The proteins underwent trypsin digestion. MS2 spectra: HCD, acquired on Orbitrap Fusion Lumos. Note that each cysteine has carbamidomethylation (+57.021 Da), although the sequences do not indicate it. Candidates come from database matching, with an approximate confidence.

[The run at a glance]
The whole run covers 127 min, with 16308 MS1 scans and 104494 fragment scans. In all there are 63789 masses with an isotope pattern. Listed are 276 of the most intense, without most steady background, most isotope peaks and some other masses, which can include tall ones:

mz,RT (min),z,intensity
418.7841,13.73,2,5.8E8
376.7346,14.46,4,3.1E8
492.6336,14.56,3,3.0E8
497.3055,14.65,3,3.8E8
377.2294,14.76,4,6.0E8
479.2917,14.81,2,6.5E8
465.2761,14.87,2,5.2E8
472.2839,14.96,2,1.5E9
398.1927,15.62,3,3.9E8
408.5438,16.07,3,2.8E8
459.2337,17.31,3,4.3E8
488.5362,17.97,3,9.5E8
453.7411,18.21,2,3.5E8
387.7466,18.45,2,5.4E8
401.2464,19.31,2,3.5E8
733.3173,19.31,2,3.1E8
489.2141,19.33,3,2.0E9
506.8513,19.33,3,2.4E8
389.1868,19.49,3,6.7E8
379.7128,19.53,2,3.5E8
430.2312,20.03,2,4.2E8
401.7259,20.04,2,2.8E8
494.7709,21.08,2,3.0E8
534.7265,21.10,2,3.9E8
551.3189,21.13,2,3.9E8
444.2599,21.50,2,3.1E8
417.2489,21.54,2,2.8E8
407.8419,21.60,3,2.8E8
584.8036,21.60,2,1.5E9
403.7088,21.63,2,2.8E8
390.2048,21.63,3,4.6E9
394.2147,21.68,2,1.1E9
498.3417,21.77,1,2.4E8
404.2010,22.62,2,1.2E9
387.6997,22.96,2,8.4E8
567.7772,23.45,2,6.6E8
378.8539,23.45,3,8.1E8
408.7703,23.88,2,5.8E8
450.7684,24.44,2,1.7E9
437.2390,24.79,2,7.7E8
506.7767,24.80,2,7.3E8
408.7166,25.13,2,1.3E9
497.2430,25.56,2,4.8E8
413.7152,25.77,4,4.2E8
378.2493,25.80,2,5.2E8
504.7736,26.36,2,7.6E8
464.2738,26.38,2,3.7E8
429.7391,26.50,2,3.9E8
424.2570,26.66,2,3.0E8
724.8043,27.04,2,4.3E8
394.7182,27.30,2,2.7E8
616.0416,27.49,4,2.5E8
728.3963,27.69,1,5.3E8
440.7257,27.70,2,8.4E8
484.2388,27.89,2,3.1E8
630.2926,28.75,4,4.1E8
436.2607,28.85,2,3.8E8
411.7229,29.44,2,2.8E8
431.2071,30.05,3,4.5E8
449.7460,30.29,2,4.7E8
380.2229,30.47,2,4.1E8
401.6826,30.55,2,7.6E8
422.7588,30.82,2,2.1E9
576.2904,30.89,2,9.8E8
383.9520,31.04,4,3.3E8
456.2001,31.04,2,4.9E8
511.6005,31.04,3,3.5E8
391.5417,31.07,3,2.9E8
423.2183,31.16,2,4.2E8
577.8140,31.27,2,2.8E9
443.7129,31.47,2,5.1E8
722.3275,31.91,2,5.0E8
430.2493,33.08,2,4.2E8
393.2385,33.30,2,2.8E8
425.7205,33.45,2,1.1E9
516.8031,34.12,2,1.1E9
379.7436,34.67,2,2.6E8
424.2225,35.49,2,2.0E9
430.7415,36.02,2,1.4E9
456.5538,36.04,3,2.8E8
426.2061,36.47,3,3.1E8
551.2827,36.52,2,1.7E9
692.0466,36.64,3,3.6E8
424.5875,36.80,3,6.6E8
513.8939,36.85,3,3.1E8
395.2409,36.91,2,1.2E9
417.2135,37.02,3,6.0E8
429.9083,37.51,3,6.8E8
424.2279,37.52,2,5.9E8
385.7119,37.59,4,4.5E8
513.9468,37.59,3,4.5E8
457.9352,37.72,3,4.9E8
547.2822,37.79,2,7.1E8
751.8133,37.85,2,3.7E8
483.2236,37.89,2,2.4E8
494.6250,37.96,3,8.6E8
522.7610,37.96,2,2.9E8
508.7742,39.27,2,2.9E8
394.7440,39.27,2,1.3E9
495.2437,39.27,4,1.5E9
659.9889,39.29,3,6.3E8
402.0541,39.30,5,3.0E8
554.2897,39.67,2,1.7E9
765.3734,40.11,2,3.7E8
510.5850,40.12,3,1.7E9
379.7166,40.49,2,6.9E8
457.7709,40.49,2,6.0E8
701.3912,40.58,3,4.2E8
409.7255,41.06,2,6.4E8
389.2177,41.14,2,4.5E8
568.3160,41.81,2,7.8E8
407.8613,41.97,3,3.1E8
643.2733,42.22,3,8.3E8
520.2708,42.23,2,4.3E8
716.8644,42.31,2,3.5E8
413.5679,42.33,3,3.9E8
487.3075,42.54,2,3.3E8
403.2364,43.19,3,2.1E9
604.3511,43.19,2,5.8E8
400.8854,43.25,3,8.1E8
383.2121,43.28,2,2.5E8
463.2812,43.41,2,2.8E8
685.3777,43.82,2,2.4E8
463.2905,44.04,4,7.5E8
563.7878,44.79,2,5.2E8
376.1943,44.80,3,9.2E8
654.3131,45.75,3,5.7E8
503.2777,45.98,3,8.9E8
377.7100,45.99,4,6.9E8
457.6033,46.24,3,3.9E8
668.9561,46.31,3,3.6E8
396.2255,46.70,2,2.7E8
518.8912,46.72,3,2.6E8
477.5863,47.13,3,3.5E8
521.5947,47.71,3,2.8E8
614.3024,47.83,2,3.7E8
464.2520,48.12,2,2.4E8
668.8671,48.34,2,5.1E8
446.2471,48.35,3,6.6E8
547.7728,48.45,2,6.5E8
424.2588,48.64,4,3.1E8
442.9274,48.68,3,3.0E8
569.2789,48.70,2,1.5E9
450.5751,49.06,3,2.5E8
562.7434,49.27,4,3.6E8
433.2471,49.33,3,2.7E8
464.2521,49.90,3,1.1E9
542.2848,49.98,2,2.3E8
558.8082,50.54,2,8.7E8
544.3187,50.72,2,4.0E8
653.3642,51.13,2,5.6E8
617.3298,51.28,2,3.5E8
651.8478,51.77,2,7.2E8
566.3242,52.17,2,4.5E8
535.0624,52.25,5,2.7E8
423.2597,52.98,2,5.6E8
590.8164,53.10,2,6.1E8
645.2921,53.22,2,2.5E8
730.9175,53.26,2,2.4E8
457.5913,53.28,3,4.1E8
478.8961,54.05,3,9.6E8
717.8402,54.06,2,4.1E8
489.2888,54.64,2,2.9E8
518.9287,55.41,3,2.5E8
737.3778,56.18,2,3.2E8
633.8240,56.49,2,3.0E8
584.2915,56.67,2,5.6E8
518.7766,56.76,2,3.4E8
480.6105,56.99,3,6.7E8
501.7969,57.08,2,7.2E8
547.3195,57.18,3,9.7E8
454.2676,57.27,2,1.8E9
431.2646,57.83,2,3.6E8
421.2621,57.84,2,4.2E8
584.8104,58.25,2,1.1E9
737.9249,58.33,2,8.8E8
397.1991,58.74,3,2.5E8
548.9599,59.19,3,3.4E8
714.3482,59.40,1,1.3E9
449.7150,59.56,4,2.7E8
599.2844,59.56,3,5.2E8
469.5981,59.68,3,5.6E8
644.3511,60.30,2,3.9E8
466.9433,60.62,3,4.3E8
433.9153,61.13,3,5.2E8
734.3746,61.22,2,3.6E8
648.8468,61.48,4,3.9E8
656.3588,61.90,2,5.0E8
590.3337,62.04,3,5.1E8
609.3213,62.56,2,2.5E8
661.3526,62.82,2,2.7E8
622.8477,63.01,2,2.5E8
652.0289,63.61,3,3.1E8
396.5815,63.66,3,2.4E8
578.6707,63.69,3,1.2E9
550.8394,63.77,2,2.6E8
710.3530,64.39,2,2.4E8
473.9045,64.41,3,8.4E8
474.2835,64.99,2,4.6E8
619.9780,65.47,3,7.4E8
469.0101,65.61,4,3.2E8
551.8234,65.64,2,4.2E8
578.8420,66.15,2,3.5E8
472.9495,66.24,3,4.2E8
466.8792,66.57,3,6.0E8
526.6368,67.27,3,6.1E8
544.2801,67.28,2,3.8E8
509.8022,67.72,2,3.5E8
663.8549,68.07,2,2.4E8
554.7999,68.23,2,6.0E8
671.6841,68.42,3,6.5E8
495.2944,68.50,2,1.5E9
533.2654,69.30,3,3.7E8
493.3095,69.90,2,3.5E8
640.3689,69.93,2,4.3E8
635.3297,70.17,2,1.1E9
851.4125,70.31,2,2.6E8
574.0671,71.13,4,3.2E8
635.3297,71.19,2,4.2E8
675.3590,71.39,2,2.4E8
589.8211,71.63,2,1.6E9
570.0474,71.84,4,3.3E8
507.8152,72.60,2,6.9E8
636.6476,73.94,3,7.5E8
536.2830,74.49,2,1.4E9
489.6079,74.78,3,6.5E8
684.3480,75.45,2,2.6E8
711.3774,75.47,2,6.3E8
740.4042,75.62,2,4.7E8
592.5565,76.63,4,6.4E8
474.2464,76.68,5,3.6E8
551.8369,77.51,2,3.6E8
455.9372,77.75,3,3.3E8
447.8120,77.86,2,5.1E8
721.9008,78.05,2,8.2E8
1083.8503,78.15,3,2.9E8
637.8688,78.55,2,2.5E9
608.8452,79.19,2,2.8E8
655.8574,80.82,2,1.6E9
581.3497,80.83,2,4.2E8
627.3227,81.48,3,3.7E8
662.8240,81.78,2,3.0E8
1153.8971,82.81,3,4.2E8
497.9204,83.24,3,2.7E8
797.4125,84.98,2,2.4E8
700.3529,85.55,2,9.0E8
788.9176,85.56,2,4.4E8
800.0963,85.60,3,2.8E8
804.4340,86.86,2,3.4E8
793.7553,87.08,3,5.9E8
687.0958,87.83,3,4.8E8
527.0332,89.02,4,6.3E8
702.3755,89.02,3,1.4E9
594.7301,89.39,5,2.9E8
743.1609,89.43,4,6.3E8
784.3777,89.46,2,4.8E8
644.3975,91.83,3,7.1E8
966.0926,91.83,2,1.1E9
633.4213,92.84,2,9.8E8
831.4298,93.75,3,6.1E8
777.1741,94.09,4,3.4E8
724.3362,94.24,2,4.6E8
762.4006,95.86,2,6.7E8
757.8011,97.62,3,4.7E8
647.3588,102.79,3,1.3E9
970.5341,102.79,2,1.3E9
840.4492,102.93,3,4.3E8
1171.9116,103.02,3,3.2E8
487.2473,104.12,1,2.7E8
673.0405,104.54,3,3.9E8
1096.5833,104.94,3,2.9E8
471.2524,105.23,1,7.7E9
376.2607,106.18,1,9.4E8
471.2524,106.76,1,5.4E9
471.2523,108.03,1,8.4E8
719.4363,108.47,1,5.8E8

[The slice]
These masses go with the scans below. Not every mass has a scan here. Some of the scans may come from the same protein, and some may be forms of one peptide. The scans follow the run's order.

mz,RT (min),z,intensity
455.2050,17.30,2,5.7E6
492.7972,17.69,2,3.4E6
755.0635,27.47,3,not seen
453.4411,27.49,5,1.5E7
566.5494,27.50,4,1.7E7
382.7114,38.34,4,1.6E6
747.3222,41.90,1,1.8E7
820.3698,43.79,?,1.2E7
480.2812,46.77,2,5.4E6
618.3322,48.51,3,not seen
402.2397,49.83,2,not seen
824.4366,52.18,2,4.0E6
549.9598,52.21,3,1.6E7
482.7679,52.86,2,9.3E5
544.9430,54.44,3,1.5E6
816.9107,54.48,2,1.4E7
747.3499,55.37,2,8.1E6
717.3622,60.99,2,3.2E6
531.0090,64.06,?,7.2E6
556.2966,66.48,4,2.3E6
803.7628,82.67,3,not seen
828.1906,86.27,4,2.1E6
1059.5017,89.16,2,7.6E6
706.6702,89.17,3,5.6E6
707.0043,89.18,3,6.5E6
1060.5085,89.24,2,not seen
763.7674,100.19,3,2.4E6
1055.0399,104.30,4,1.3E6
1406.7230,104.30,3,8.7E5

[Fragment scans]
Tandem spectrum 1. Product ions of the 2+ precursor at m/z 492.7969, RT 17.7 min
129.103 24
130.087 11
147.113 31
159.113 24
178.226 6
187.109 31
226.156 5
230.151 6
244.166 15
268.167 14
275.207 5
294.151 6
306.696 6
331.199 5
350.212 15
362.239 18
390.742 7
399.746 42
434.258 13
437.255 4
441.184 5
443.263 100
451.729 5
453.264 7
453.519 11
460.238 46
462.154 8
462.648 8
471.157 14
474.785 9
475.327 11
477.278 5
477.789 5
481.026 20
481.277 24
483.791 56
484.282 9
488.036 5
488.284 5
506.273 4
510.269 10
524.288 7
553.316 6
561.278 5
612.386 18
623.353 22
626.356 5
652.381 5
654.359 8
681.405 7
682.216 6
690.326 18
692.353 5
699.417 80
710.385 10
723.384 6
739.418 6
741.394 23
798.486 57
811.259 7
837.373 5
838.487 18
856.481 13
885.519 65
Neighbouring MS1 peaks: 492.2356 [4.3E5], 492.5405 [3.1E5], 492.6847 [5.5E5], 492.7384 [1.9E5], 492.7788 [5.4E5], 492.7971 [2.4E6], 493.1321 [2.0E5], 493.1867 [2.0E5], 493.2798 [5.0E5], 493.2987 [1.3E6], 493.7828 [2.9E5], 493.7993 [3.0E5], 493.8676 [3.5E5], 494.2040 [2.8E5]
Annotated peaks: 129.10 y1-H2O+, 130.09 y1-NH3+, 147.11 y1+, 159.11 a2+, 187.11 b2+, 268.17 b3-H2O+, 275.21 y2+, 306.70 y5++, 350.21 y6++, 362.24 y3+, 390.74 y7-H2O++, 399.75 y7++, 434.26 y8-H2O++, 437.26 internal VSHI, 443.26 y8++, 475.33 y4+, 483.79 parent-H2O++, 484.28 parent-NH3++, 510.27 b5+, 612.39 y5+, 623.35 b6+, 681.41 y6-H2O+, 699.42 y6+, 710.39 b7+, 798.49 y7+, 838.49 b8+, 885.52 y8+
Assignment: VSVSHISKK
ID confidence: 0.99
Other possibilities: -

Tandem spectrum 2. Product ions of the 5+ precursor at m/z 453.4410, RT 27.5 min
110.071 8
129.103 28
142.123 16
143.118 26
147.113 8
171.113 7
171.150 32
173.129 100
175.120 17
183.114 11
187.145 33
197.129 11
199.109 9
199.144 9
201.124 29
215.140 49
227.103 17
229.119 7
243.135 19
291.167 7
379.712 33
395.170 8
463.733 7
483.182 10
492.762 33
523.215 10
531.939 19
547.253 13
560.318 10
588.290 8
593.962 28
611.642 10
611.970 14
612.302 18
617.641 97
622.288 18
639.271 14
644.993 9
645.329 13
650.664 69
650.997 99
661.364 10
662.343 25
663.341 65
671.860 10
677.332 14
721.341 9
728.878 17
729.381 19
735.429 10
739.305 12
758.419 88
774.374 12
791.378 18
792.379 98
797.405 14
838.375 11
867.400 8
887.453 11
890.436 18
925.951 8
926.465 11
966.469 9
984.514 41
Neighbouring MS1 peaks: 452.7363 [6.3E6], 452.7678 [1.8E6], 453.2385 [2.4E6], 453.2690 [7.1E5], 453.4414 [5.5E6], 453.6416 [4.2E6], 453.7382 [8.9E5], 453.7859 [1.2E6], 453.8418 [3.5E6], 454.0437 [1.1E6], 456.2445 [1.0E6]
Annotated peaks: 110.07 Imm-H, 143.12 internal VA-CO, 171.11 internal VA, 171.15 internal VV-CO, 173.13 internal TV-CO, 175.12 y1+, 183.11 internal TV-H2O, 187.15 a2+, 197.13 b2-H2O+, 199.11 internal PT, 199.14 internal VV, 201.12 internal TV, 215.14 b2+, 227.10 internal PE, 379.71 y6++, 395.17 internal AGEH, 492.76 y8++, 531.94 y13+++, 560.32 y4+, 593.96 y15+++, 611.64 b17+++, 617.64 y16+++, 650.66 y17+++, 651.00 y17+++ isotope, 661.36 y5+, 663.34 y11-NH3++, 671.86 y11++, 728.88 y12++, 729.38 y12++ isotope, 758.42 y6+, 797.41 y13++, 887.45 y7+, 890.44 y15++, 925.95 y16++, 984.51 y8+
Assignment: ITVVAGEHNTEKPEPTEQKR
ID confidence: 0.99
Other possibilities: -

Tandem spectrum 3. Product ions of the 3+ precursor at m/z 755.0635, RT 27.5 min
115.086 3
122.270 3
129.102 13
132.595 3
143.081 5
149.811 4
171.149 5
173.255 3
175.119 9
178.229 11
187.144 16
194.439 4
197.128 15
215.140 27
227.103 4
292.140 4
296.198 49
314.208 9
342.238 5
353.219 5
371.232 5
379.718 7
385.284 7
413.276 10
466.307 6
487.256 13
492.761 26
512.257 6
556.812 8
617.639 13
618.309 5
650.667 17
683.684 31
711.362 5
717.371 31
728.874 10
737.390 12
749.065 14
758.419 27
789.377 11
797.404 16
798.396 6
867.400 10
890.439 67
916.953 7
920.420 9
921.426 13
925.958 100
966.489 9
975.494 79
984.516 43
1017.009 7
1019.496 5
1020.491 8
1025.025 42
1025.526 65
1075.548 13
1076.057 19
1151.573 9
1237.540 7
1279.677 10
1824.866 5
The same neutral mass as scan 2, in a different charge state and at about the same time. Recurring here: scan 2's y6++, y8+, y8++, y12++, y13++, y15++, y16++ and y17+++.
Annotated peaks: 175.12 y1+, 187.14 a2+, 197.13 b2-H2O+, 215.14 b2+, 227.10 internal PE, 296.20 b3-H2O+, 314.21 b3+, 371.23 internal TVVA, 379.72 y6++, 385.28 a4+, 413.28 b4+, 466.31 b5-H2O+, 487.26 internal TEQK, 492.76 y8++, 556.81 y9++, 650.67 y17+++, 683.68 y18+++, 717.37 y19+++, 728.87 y12++, 749.07 parent-H2O+++, 758.42 y6+, 797.40 y13++, 890.44 y15++, 916.95 b17++, 925.96 y16++, 975.49 y17++, 984.52 y8+, 1025.03 y18++, 1025.53 y18++ isotope, 1075.55 y19++, 1076.06 y19++ isotope, 1151.57 b11+, 1279.68 b12+
Assignment: ITVVAGEHNTEKPEPTEQKR
ID confidence: 0.99
Other possibilities: -

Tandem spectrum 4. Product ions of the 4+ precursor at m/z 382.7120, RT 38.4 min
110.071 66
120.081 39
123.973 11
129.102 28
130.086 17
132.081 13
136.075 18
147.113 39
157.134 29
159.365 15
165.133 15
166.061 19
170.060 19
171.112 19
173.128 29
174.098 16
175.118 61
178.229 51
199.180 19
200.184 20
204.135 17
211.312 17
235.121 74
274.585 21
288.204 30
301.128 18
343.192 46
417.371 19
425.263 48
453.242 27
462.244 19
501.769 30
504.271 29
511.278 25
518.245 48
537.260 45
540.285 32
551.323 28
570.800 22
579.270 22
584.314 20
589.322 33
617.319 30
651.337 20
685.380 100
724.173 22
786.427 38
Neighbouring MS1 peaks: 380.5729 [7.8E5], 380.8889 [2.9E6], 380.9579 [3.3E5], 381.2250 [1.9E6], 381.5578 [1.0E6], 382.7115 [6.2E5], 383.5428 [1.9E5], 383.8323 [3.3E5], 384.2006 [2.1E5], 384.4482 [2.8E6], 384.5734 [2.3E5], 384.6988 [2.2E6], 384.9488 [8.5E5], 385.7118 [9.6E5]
Annotated peaks: 110.07 Imm-H, 136.08 Imm-Y, 171.11 b2+, 175.12 y1+, 288.20 y2+, 343.19 y5++, 425.26 y3+, 453.24 y11+++, 462.24 y7++, 501.77 y8-H2O++, 685.38 y5+, 786.43 y6+
Assignment: LGSLHPHTPYHLR
ID confidence: 0.99
Other possibilities: -

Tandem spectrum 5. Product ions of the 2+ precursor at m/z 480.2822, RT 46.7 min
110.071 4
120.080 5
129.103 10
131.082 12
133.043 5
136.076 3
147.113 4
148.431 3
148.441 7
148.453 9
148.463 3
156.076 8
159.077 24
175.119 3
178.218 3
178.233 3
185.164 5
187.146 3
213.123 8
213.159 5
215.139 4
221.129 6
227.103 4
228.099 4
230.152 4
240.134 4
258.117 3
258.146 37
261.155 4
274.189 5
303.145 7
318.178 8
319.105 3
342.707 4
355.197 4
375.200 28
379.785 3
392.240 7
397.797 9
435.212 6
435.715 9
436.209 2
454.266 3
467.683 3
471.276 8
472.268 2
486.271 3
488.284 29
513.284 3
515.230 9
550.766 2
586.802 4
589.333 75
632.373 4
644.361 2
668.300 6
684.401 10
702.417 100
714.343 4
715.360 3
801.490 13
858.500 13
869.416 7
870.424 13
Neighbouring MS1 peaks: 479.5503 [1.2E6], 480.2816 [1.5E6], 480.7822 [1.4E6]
Annotated peaks: 129.10 y1-H2O+, 131.08 a2+, 147.11 y1+, 159.08 b2+, 185.16 internal VL-CO, 187.15 internal LT-CO, 213.16 internal VL, 215.14 internal LT, 230.15 a3+, 240.13 b3-H2O+, 258.15 b3+, 261.16 y3+, 318.18 y4+, 342.71 y8-H2O++, 375.20 y5+, 392.24 y9-H2O++, 454.27 b5-H2O+, 471.28 parent-H2O++, 488.28 y6+, 589.33 y7+, 684.40 y8-H2O+, 702.42 y8+, 801.49 y9+, 858.50 y10+
Assignment: TGVLTLGGGGK
ID confidence: 0.99
Other possibilities: -

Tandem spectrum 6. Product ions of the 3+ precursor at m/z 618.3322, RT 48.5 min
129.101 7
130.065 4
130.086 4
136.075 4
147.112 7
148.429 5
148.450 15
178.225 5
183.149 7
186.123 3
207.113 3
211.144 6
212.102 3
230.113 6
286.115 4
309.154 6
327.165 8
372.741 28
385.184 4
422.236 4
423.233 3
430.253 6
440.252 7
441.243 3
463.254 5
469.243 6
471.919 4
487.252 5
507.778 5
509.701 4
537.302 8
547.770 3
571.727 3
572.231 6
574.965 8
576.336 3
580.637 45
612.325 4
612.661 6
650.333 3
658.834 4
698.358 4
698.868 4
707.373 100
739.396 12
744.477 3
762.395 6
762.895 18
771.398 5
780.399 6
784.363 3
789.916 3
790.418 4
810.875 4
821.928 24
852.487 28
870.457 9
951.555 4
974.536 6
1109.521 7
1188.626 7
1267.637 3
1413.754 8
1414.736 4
Annotated peaks: 129.10 y1-H2O+, 130.09 y1-NH3+, 147.11 y1+, 183.15 a2+, 211.14 b2+, 212.10 internal TQ-H2O, 230.11 internal TQ, 309.15 internal PTQ-H2O, 327.17 internal PTQ, 372.74 y6++, 422.24 b4-H2O+, 430.25 y7++, 440.25 b4+, 537.30 b5+, 580.64 y15+++, 612.33 parent-H2O+++, 612.66 parent-NH3+++, 650.33 y11-NH3++, 658.83 y11++, 698.36 y12-H2O++, 698.87 y12-NH3++, 707.37 y12++, 739.40 b13++, 744.48 y6+, 762.40 y13-H2O++, 762.90 y13-NH3++, 771.40 y13++, 780.40 b7+, 789.92 b14++, 790.42 b14++ isotope, 821.93 y14++, 870.46 y15++, 974.54 y8+, 1109.52 b10+, 1188.63 y10+, 1413.75 y12+
Assignment: LPTQPQDVDDVRITQK
ID confidence: 0.99
Other possibilities: -

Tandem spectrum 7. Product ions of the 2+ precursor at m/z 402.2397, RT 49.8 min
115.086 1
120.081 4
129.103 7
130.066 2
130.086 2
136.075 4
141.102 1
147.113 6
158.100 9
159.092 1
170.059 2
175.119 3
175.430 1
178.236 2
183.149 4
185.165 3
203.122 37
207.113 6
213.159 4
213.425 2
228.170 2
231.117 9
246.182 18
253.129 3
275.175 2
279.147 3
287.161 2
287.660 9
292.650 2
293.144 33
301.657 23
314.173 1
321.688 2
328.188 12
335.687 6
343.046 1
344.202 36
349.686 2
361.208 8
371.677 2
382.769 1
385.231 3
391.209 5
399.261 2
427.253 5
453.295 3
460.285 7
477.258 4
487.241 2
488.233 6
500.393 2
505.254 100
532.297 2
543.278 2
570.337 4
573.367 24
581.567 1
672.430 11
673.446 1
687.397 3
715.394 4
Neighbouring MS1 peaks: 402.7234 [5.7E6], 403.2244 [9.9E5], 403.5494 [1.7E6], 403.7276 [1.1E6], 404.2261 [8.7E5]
Annotated peaks: 129.10 y1-H2O+, 130.09 y1-NH3+, 147.11 y1+, 203.12 a2+, 228.17 y2-H2O+, 231.12 b2+, 246.18 y2+, 314.17 internal VDV, 328.19 internal IVD, 344.20 b3+, 361.21 y3+, 460.29 y4+, 573.37 y5+, 672.43 y6+
Assignment: MVIVDVK
ID confidence: 0.99
Other possibilities: -

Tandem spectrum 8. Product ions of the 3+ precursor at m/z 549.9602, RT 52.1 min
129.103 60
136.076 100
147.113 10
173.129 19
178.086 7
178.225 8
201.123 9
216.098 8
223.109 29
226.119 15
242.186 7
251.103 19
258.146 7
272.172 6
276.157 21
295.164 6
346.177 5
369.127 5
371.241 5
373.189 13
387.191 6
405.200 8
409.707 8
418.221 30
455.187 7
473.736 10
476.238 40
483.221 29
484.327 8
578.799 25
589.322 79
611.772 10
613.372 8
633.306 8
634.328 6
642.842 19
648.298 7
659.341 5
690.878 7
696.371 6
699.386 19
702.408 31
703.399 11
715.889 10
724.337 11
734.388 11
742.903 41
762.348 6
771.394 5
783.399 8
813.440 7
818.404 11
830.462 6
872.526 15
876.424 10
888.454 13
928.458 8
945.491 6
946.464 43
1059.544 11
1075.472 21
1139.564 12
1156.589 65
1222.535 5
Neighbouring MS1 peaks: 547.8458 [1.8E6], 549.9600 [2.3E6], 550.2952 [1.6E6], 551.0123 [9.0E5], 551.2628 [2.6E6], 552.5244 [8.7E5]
Annotated peaks: 129.10 y1-H2O+, 136.08 Imm-Y, 147.11 y1+, 173.13 internal SL-CO, 201.12 internal SL, 223.11 a2+, 242.19 internal LK, 251.10 b2+, 258.15 y2-H2O+, 276.16 y2+, 295.16 y5++, 346.18 b3-H2O+, 387.19 y3-H2O+, 405.20 y3+, 409.71 b7++, 455.19 internal PNDQ, 473.74 b8++, 476.24 y4+, 578.80 y10++, 589.32 y5+, 634.33 y11-NH3++, 642.84 y11++, 690.88 y12-NH3++, 699.39 y12++, 702.41 y6+, 734.39 y13-NH3++, 742.90 y13++, 813.44 y7-NH3+, 818.40 b7+, 830.46 y7+, 928.46 b8-H2O+, 945.49 y8+, 946.46 b8+, 1059.54 b9+, 1139.56 y10-NH3+, 1156.59 y10+
Assignment: YSLKPNDQILAEEK
ID confidence: 0.99
Other possibilities: -

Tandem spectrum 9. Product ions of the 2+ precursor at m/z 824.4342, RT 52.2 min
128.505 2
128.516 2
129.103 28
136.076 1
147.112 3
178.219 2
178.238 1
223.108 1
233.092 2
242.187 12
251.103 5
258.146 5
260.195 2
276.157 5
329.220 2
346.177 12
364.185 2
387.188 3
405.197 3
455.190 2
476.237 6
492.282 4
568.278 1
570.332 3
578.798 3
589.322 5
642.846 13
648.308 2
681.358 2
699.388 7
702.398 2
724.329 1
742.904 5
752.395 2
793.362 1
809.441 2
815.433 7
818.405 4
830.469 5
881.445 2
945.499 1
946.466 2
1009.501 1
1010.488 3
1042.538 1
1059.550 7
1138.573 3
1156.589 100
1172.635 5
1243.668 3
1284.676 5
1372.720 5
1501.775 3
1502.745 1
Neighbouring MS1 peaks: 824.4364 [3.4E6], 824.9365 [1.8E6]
The same neutral mass as scan 8, in a different charge state and at about the same time. The peaks in common include scan 8's y6+, y7+, y8+, y10+, y10++, y11++, y12++ and y13++.
Annotated peaks: 129.10 y1-H2O+, 136.08 Imm-Y, 147.11 y1+, 223.11 a2+, 233.09 b2-H2O+, 242.19 internal LK, 251.10 b2+, 258.15 y2-H2O+, 276.16 y2+, 329.22 internal SLK, 346.18 b3-H2O+, 364.19 b3+, 387.19 y3-H2O+, 405.20 y3+, 455.19 internal PNDQ, 476.24 y4+, 492.28 b4+, 568.28 internal PNDQI, 578.80 y10++, 589.32 y5+, 642.85 y11++, 681.36 internal PNDQIL, 699.39 y12++, 702.40 y6+, 742.90 y13++, 815.43 parent-H2O++, 818.41 b7+, 830.47 y7+, 945.50 y8+, 946.47 b8+, 1042.54 b9-NH3+, 1059.55 b9+, 1138.57 y10-H2O+, 1156.59 y10+, 1172.64 b10+, 1243.67 b11+, 1284.68 y11+, 1372.72 b12+, 1501.78 b13+
Assignment: YSLKPNDQILAEEK
ID confidence: 0.99
Other possibilities: -

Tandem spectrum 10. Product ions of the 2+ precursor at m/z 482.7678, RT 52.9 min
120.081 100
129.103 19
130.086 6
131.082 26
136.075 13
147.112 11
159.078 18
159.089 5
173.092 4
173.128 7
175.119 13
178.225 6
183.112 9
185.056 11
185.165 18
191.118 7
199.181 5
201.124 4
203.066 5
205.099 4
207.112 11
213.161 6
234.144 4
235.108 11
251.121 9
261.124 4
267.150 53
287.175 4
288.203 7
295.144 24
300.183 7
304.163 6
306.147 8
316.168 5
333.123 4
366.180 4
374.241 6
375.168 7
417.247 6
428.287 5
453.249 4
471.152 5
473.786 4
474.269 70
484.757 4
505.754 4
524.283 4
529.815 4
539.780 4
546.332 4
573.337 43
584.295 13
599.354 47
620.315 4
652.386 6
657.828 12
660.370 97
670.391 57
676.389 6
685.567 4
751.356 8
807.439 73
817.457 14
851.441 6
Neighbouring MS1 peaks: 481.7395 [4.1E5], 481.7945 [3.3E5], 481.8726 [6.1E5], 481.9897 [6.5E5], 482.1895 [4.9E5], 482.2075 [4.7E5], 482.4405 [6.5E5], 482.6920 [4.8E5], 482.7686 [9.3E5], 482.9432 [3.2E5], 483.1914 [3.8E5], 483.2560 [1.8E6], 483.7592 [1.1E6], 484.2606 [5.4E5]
Annotated peaks: 120.08 Imm-F, 129.10 y1-H2O+, 130.09 y1-NH3+, 147.11 y1+, 267.15 a2+, 295.14 b2+, 300.18 y5++, 316.17 internal FAP, 366.18 b3+, 374.24 y3+, 453.25 internal PQNL, 599.35 y5+, 670.39 y6+, 817.46 y7+
Assignment: FFAPQNLK
ID confidence: 0.95
Other possibilities: -

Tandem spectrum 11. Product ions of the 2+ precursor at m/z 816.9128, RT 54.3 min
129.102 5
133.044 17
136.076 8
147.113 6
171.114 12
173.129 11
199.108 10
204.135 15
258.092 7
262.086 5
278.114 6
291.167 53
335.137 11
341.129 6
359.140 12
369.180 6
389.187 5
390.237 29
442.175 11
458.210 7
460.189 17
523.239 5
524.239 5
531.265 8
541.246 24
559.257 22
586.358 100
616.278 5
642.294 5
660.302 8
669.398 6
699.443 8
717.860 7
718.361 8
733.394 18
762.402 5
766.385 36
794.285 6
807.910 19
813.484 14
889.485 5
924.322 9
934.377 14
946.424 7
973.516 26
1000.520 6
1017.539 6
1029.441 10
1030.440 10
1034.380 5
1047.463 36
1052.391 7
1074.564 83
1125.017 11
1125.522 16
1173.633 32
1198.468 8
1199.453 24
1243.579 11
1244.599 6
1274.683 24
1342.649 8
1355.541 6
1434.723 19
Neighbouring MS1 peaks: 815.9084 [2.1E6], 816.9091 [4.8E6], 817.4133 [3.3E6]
Annotated peaks: 129.10 y1-H2O+, 133.04 Imm-C(cam), 147.11 y1+, 171.11 a2+, 199.11 b2+, 204.14 y2+, 258.09 internal PC, 262.09 internal CT, 291.17 y3+, 341.13 b3-H2O+, 359.14 b3+, 390.24 y4+, 442.18 b4-H2O+, 458.21 internal PCTV, 460.19 b4+, 531.27 a5+, 541.25 b5-H2O+, 559.26 b5+, 586.36 y6+, 642.29 b6-H2O+, 660.30 b6+, 699.44 y7+, 717.86 y13++, 718.36 y13++ isotope, 766.39 y14++, 807.91 parent-H2O++, 813.48 y8+, 934.38 b8+, 973.52 y9+, 1030.44 b9-NH3+, 1047.46 b9+, 1074.56 y10+, 1173.63 y11+, 1243.58 b11+, 1274.68 y12+, 1342.65 b12+, 1434.72 y13+
Assignment: TPCTVTCNIPVVSGK
ID confidence: 0.99
Other possibilities: -

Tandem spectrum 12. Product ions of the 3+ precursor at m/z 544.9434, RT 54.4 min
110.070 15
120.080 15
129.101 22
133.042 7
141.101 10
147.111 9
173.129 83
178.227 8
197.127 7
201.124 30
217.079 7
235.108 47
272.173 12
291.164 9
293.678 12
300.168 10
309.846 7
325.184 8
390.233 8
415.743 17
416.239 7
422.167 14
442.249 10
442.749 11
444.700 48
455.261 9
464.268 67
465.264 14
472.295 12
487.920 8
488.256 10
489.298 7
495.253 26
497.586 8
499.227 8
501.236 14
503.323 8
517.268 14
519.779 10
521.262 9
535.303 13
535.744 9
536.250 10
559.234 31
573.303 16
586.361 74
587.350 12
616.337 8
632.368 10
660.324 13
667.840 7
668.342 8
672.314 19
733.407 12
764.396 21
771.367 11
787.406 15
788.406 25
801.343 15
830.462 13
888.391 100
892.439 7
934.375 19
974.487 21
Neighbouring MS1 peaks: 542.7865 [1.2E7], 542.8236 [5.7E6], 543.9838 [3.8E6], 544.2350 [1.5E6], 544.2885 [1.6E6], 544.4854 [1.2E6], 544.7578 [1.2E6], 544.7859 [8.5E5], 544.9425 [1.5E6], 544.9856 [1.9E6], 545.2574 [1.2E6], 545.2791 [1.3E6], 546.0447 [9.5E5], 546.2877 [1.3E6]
The same neutral mass as scan 11, in a different charge state and at about the same time. The peaks in common include scan 11's b8+, y1+, y3+, y4+ and y6+.
Annotated peaks: 129.10 y1-H2O+, 133.04 Imm-C(cam), 147.11 y1+, 291.16 y3+, 293.68 y6++, 390.23 y4+, 489.30 y5+, 586.36 y6+, 934.38 b8+
Assignment: TPCTVTCNIPVVSGK
ID confidence: 0.90
Other possibilities: -

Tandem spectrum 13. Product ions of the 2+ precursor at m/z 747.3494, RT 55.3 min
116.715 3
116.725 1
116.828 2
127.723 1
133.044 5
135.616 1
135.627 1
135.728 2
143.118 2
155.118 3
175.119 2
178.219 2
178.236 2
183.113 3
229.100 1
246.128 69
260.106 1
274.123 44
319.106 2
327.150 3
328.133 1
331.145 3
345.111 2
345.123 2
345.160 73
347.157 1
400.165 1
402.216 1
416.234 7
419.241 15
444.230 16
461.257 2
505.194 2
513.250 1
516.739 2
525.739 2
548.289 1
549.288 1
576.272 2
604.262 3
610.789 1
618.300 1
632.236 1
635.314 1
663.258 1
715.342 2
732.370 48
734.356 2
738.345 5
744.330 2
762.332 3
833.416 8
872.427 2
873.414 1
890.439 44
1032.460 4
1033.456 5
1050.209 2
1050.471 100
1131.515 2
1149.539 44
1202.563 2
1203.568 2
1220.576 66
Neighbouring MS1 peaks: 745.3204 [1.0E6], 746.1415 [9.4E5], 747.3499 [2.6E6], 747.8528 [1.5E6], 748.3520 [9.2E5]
Annotated peaks: 133.04 a1+, 175.12 y1+, 246.13 a2+, 260.11 internal VC, 274.12 b2+, 319.11 internal CGT, 327.15 b3-H2O+, 331.15 internal AVC, 345.16 b3+, 402.22 y3-NH3+, 416.23 a4+, 419.24 y3+, 444.23 b4+, 516.74 y9-H2O++, 525.74 y9++, 548.29 y4+, 604.26 b5+, 610.79 y11++, 635.31 y5+, 715.34 y6-NH3+, 732.37 y6+, 738.35 parent-H2O++, 762.33 b7+, 833.42 y7+, 872.43 y8-H2O+, 873.41 y8-NH3+, 890.44 y8+, 1032.46 y9-H2O+, 1033.46 y9-H2O+ isotope, 1050.47 y9+, 1149.54 y10+, 1202.56 y11-H2O+, 1203.57 y11-H2O+ isotope, 1220.58 y11+
Assignment: CIAVCGTPSEPFR
ID confidence: 0.99
Other possibilities: -

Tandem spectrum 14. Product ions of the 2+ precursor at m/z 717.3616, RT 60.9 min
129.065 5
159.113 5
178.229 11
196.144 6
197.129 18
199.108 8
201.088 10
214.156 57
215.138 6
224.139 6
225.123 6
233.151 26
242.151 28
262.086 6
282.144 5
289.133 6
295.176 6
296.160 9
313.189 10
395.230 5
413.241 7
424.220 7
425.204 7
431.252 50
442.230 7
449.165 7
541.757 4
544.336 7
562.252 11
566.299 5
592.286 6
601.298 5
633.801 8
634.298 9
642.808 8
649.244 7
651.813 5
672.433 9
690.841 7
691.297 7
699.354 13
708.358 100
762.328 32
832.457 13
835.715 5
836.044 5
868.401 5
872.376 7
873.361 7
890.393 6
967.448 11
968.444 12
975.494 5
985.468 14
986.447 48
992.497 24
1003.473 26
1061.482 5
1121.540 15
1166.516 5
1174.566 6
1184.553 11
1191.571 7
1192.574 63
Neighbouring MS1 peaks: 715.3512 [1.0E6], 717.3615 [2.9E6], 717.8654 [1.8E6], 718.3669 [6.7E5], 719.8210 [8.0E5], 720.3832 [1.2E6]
Annotated peaks: 199.11 internal PT, 201.09 internal AE, 214.16 a2+, 215.14 y2-H2O+, 224.14 b2-H2O+, 225.12 b2-NH3+, 233.15 y2+, 242.15 b2+, 289.13 internal CK, 295.18 b3-H2O+, 296.16 b3-NH3+, 313.19 b3+, 413.24 y4-H2O+, 424.22 b4-H2O+, 425.20 b4-NH3+, 431.25 y4+, 442.23 b4+, 449.17 internal CCK, 541.76 b9-H2O++, 544.34 y5+, 562.25 internal CCKL, 592.29 b10-H2O++, 601.30 b10++, 642.81 b11-H2O++, 651.81 b11++, 672.43 y6+, 708.36 parent-H2O++, 832.46 y7+, 872.38 b7-H2O+, 873.36 b7-NH3+, 890.39 b7+, 985.47 b8-H2O+, 986.45 b8-NH3+, 992.50 y8+, 1003.47 b8+, 1121.54 y9+, 1174.57 y10-H2O+, 1184.55 b10-NH3+, 1192.57 y10+
Assignment: QIAECCKLPTTL
ID confidence: 0.99
Other possibilities: -

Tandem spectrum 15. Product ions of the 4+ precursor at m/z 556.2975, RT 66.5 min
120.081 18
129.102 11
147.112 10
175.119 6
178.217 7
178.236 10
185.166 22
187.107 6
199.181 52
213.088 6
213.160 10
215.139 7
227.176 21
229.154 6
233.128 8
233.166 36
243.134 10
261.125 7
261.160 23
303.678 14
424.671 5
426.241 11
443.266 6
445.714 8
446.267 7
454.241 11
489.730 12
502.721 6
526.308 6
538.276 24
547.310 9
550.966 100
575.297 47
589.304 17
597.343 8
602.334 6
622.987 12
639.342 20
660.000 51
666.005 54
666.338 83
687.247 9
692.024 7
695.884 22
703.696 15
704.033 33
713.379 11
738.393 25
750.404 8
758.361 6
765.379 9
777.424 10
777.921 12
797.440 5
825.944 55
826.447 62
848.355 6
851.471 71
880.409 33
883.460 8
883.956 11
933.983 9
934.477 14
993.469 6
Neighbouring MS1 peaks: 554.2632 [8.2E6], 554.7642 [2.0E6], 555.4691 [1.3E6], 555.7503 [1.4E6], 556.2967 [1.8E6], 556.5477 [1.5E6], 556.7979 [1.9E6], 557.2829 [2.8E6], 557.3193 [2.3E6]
Annotated peaks: 120.08 Imm-F, 175.12 y1+, 199.18 a2+, 227.18 b2+, 303.68 y4++, 550.97 y13+++, 575.30 y9++, 589.30 y14+++, 622.99 y15+++, 639.34 y10++, 666.01 y16+++, 666.34 y16+++ isotope, 695.88 y11++, 703.70 y17+++, 704.03 y17+++ isotope, 777.42 y12++, 777.92 y12++ isotope, 825.94 y13++, 826.45 y13++ isotope, 883.46 y14++, 883.96 y14++ isotope, 933.98 y15++, 934.48 y15++ isotope
Assignment: LLETDPYLKPYAPDFQRR
ID confidence: 0.99
Other possibilities: -

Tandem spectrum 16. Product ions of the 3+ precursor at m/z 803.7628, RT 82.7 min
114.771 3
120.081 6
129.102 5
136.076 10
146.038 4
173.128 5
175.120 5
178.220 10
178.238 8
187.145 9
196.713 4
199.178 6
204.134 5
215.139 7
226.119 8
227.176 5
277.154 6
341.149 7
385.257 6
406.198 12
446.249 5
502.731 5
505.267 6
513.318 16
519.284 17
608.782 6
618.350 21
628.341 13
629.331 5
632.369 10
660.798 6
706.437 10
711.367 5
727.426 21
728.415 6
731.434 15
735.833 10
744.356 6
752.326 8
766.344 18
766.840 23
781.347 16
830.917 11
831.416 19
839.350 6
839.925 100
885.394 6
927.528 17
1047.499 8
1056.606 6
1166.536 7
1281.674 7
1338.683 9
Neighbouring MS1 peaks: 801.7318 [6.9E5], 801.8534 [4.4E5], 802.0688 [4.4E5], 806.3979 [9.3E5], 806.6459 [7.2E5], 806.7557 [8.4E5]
Annotated peaks: 136.08 Imm-Y, 175.12 y1+, 199.18 a2+, 226.12 internal PQ, 227.18 b2+, 277.15 internal YL, 341.15 internal PQD, 385.26 y3+, 406.20 internal IEY, 505.27 internal EYLV, 513.32 y4+, 519.28 b4+, 628.34 y5+, 632.37 b5+, 731.43 b6+, 830.92 y15-H2O++, 831.42 y15-NH3++, 839.93 y15++, 927.53 y8+, 1281.67 y11+, 1338.68 y12+
Assignment: IIEYLVPQDGPEQSLVDQPLR
ID confidence: 0.99
Other possibilities: -

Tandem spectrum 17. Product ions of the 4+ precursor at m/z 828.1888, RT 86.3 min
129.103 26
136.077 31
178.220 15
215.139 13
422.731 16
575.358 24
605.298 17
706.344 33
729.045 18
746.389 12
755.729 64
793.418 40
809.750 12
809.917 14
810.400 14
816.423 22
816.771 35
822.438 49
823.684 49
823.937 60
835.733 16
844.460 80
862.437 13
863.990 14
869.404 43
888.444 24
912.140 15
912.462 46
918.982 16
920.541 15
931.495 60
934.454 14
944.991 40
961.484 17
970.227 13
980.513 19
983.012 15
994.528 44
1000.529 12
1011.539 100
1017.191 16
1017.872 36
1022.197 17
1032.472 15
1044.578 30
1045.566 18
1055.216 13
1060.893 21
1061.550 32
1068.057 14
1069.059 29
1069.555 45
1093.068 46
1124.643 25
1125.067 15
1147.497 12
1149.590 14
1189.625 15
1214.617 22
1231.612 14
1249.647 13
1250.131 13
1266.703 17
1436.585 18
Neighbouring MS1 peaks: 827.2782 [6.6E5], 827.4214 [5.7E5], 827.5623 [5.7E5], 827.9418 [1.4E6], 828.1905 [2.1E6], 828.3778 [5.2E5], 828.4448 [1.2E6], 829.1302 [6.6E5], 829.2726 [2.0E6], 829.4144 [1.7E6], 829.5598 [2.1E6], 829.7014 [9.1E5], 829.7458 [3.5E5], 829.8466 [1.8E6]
Annotated peaks: 129.10 y1-H2O+, 136.08 Imm-Y, 422.73 y8++, 575.36 y5+, 729.05 y19+++, 755.73 b19+++, 793.42 b14++, 809.75 y21+++, 822.44 b21+++, 823.68 parent-NH3++++, 823.94 parent-NH3++++ isotope, 844.46 y8+, 862.44 y15++, 912.14 b24+++, 918.98 y16++, 931.50 y9+, 983.01 y17++, 994.53 b9-NH3+, 1000.53 b17++, 1011.54 b9+, 1017.19 b27+++, 1017.87 y27+++, 1044.58 y10+, 1060.89 y28+++, 1069.06 b18++, 1069.56 b18++ isotope, 1093.07 y19++, 1124.64 b10+, 1149.59 y20++, 1189.63 b20++, 1249.65 y22++
Assignment: KELVNNLAEIYGQIEREHQISPGDFPALK selected as M+1
ID confidence: 0.95
Other possibilities: -

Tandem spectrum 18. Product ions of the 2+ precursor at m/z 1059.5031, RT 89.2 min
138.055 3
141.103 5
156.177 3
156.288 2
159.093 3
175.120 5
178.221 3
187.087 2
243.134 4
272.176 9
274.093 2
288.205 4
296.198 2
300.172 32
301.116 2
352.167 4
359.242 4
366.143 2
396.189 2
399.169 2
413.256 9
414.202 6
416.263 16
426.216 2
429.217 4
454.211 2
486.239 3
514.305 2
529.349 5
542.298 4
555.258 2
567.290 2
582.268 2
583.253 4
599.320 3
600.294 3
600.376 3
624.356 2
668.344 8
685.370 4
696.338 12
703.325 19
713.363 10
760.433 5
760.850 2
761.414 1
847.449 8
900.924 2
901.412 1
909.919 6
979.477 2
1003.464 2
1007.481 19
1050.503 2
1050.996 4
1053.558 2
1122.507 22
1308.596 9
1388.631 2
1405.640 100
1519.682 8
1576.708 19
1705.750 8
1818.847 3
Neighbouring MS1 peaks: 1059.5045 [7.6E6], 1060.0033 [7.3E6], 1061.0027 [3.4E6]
Annotated peaks: 159.09 Imm-W, 175.12 y1+, 243.13 internal LE, 272.18 a2+, 288.21 y2+, 300.17 b2+, 301.12 internal EGN, 359.24 y3+, 399.17 internal PWD, 413.26 b3+, 414.20 internal LEGN, 416.26 y4+, 429.22 internal WLE, 486.24 internal WLEG, 514.31 a4+, 529.35 y5+, 542.30 b4+, 599.32 b5+, 685.37 a6+, 696.34 b6-NH3+, 703.33 y12++, 713.36 b6+, 847.45 y8+, 901.41 y16-NH3++, 909.92 y16++, 979.48 b8-NH3+, 1007.48 y9+, 1050.50 parent-H2O++, 1051.00 parent-NH3++, 1122.51 y10+, 1308.60 y11+, 1405.64 y12+, 1519.68 y13+, 1576.71 y14+, 1705.75 y15+, 1818.85 y16+
Assignment: LWLEGNPWDCSCALGALR
ID confidence: 0.99
Other possibilities: -

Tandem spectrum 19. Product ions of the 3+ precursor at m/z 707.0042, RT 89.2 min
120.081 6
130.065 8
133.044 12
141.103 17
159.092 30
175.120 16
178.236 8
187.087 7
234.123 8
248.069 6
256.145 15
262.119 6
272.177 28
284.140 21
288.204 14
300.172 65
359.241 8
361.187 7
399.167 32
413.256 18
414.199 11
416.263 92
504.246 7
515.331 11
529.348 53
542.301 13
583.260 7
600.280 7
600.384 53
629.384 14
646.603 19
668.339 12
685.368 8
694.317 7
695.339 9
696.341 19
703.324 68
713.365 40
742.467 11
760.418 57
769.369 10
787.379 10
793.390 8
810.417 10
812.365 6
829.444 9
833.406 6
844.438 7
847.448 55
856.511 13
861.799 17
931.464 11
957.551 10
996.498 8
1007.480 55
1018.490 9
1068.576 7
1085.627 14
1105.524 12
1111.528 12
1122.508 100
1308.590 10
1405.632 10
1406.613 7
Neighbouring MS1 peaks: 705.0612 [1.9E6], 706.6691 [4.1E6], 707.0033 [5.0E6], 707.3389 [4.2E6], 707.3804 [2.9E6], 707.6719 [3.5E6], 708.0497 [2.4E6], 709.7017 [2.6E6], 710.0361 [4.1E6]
Annotated peaks: 133.04 Imm-C(cam), 159.09 Imm-W, 175.12 y1+, 248.07 internal CS, 256.15 internal PW-CO, 272.18 a2+, 284.14 internal PW, 288.20 y2+, 300.17 b2+, 359.24 y3+, 399.17 internal PWD, 413.26 b3+, 414.20 internal LEGN, 416.26 y4+, 504.25 y9++, 529.35 y5+, 542.30 b4+, 600.38 y6+, 685.37 a6+, 694.32 y12-H2O++, 696.34 b6-NH3+, 703.32 y12++, 713.37 b6+, 760.42 y7+, 793.39 b7-NH3+, 810.42 b7+, 829.44 y8-H2O+, 847.45 y8+, 996.50 b8+, 1007.48 y9+, 1111.53 b9+, 1122.51 y10+, 1308.59 y11+, 1405.63 y12+
Assignment: LWLEGNPWDCSCALGALR selected as M+1
ID confidence: 0.99
Other possibilities: -

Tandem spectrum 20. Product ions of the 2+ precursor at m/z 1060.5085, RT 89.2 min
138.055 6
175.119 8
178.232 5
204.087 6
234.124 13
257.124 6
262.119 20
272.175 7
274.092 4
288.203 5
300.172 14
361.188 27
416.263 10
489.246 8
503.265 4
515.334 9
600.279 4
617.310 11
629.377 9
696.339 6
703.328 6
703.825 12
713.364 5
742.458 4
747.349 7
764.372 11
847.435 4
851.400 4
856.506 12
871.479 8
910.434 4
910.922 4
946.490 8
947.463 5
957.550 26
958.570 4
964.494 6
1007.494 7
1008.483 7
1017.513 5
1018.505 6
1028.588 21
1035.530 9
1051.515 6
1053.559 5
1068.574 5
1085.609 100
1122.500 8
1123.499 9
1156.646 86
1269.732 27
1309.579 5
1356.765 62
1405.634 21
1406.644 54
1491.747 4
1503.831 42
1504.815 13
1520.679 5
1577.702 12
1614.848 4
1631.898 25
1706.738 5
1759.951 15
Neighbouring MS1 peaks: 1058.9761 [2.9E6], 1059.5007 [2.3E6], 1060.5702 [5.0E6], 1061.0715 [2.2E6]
Annotated peaks: 175.12 y1+, 272.18 a2+, 288.20 y2+, 300.17 b2+, 416.26 y4+, 696.34 b6-NH3+, 703.33 y12++, 703.83 y12++ isotope, 713.36 b6+, 847.44 y8+, 1007.49 y9+, 1122.50 y10+, 1123.50 y10+ isotope, 1405.63 y12+, 1406.64 y12+ isotope
Assignment: LWLEGNPWDCSCALGALR selected as M+2
ID confidence: 0.80
Other possibilities: LWLEGN[Deamidated]PWDCSCALGALR selected as M+1 [0.10]
Either deamidation, or the instrument picked a heavier isotope.

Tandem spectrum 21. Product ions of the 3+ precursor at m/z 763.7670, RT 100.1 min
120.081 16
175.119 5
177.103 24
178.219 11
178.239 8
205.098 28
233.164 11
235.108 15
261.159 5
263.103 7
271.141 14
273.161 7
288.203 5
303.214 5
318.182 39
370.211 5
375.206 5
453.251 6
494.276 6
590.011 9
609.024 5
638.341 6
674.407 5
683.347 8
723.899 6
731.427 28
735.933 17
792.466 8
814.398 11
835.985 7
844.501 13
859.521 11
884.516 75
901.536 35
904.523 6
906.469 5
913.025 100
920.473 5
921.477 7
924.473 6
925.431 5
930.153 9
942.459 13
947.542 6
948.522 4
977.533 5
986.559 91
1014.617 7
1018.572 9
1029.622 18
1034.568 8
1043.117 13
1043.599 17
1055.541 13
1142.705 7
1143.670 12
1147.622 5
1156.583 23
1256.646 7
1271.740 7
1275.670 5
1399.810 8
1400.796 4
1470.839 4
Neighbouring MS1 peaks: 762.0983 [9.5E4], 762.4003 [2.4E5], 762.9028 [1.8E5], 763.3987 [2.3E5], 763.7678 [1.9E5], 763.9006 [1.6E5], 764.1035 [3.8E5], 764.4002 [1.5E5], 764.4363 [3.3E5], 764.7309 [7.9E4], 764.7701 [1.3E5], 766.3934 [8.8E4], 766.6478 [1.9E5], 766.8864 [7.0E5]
Annotated peaks: 120.08 Imm-F, 177.10 a2+, 205.10 b2+, 233.16 internal FL-CO, 261.16 internal FL, 303.21 y2+, 318.18 b3+, 735.93 y13++, 792.47 y14++, 835.99 y15++, 859.52 y7+, 884.52 y16++, 904.52 y17-NH3++, 913.03 y17++, 986.56 y18++, 1029.62 y9+, 1043.12 y19++, 1142.71 y10+, 1271.74 y11+, 1399.81 y12+, 1470.84 y13+
Assignment: GFLFGPSLAQELGLGCILIRK
ID confidence: 0.99
Other possibilities: -

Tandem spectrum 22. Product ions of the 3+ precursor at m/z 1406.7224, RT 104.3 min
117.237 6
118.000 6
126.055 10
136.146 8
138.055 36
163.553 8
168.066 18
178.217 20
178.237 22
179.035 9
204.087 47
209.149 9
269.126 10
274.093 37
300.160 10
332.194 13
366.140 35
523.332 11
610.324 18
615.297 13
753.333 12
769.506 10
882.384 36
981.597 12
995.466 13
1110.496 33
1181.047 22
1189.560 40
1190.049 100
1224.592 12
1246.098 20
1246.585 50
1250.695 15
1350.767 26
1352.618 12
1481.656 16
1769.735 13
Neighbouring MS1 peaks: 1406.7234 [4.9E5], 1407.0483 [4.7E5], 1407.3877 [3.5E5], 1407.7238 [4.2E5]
Annotated peaks: 269.13 internal PNG, 332.19 y3+, 610.32 internal PNGEVI, 615.30 b6+, 753.33 y6+, 882.38 y7+, 995.47 y8+, 1110.50 y9+, 1181.05 y21-NH3++, 1189.56 y21++, 1246.10 y22++, 1250.70 b12+, 1352.62 y11+, 1481.66 y12+
Assignment: VESDIAPIAQLLVYTILPNGEVIADTEELDIENCFANK selected as M+1
ID confidence: 0.70
Other possibilities: VESDIAPIAQLLVYTILPN[Deamidated]GEVIADTEELDIENCFANK [0.20]
Either deamidation, or the instrument picked a heavier isotope.

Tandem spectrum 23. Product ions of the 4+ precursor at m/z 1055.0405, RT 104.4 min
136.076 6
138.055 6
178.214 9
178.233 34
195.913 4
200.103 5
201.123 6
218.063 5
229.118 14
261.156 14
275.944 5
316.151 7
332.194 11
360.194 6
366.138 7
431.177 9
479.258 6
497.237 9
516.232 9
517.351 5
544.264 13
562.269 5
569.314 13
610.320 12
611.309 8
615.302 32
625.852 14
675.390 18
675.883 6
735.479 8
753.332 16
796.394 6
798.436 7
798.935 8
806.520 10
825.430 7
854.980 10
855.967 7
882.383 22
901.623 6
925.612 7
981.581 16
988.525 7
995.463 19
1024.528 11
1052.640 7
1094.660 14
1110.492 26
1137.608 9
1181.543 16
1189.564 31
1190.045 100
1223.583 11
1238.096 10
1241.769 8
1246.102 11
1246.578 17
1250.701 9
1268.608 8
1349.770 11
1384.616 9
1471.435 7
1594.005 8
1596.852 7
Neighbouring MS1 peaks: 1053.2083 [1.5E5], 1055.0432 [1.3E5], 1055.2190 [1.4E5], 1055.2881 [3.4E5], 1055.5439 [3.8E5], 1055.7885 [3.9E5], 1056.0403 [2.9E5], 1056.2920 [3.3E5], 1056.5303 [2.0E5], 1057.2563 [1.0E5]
Annotated peaks: 136.08 Imm-Y, 201.12 a2+, 229.12 b2+, 261.16 y2+, 316.15 b3+, 332.19 y3+, 431.18 b4+, 479.26 y4+, 497.24 internal PNGEV, 544.26 b5+, 610.32 internal PNGEVI, 615.30 b6+, 753.33 y6+, 825.43 b8+, 882.38 y7+, 995.46 y8+, 1024.53 b10+, 1110.49 y9+, 1137.61 b11+, 1189.56 y21++, 1223.58 y10+, 1246.10 y22++, 1250.70 b12+, 1349.77 b13+, 1596.85 b15-NH3+
Assignment: VESDIAPIAQLLVYTILPNGEVIADTEELDIENCFANK
ID confidence: 0.99
Other possibilities: -

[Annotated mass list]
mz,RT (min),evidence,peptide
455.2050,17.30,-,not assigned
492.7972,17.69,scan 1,VSVSHISKK
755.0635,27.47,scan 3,ITVVAGEHNTEKPEPTEQKR
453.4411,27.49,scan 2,ITVVAGEHNTEKPEPTEQKR
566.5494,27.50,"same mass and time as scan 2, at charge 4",ITVVAGEHNTEKPEPTEQKR
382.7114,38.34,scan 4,LGSLHPHTPYHLR
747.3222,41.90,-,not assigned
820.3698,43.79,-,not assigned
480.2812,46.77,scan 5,TGVLTLGGGGK
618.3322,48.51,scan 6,LPTQPQDVDDVRITQK
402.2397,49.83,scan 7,MVIVDVK
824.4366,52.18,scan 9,YSLKPNDQILAEEK
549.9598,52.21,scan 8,YSLKPNDQILAEEK
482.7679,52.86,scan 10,FFAPQNLK
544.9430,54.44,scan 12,TPCTVTCNIPVVSGK
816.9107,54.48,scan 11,TPCTVTCNIPVVSGK
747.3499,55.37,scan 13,CIAVCGTPSEPFR
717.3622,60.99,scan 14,QIAECCKLPTTL
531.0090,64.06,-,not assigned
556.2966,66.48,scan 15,LLETDPYLKPYAPDFQRR
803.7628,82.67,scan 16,IIEYLVPQDGPEQSLVDQPLR
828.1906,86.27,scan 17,KELVNNLAEIYGQIEREHQISPGDFPALK selected as M+1
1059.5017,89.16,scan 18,LWLEGNPWDCSCALGALR
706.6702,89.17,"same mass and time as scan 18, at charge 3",LWLEGNPWDCSCALGALR
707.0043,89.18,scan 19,LWLEGNPWDCSCALGALR selected as M+1
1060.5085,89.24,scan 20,LWLEGNPWDCSCALGALR selected as M+2 (uncertain)
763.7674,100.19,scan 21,GFLFGPSLAQELGLGCILIRK
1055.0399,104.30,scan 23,VESDIAPIAQLLVYTILPNGEVIADTEELDIENCFANK
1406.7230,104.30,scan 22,VESDIAPIAQLLVYTILPNGEVIADTEELDIENCFANK selected as M+1 (uncertain)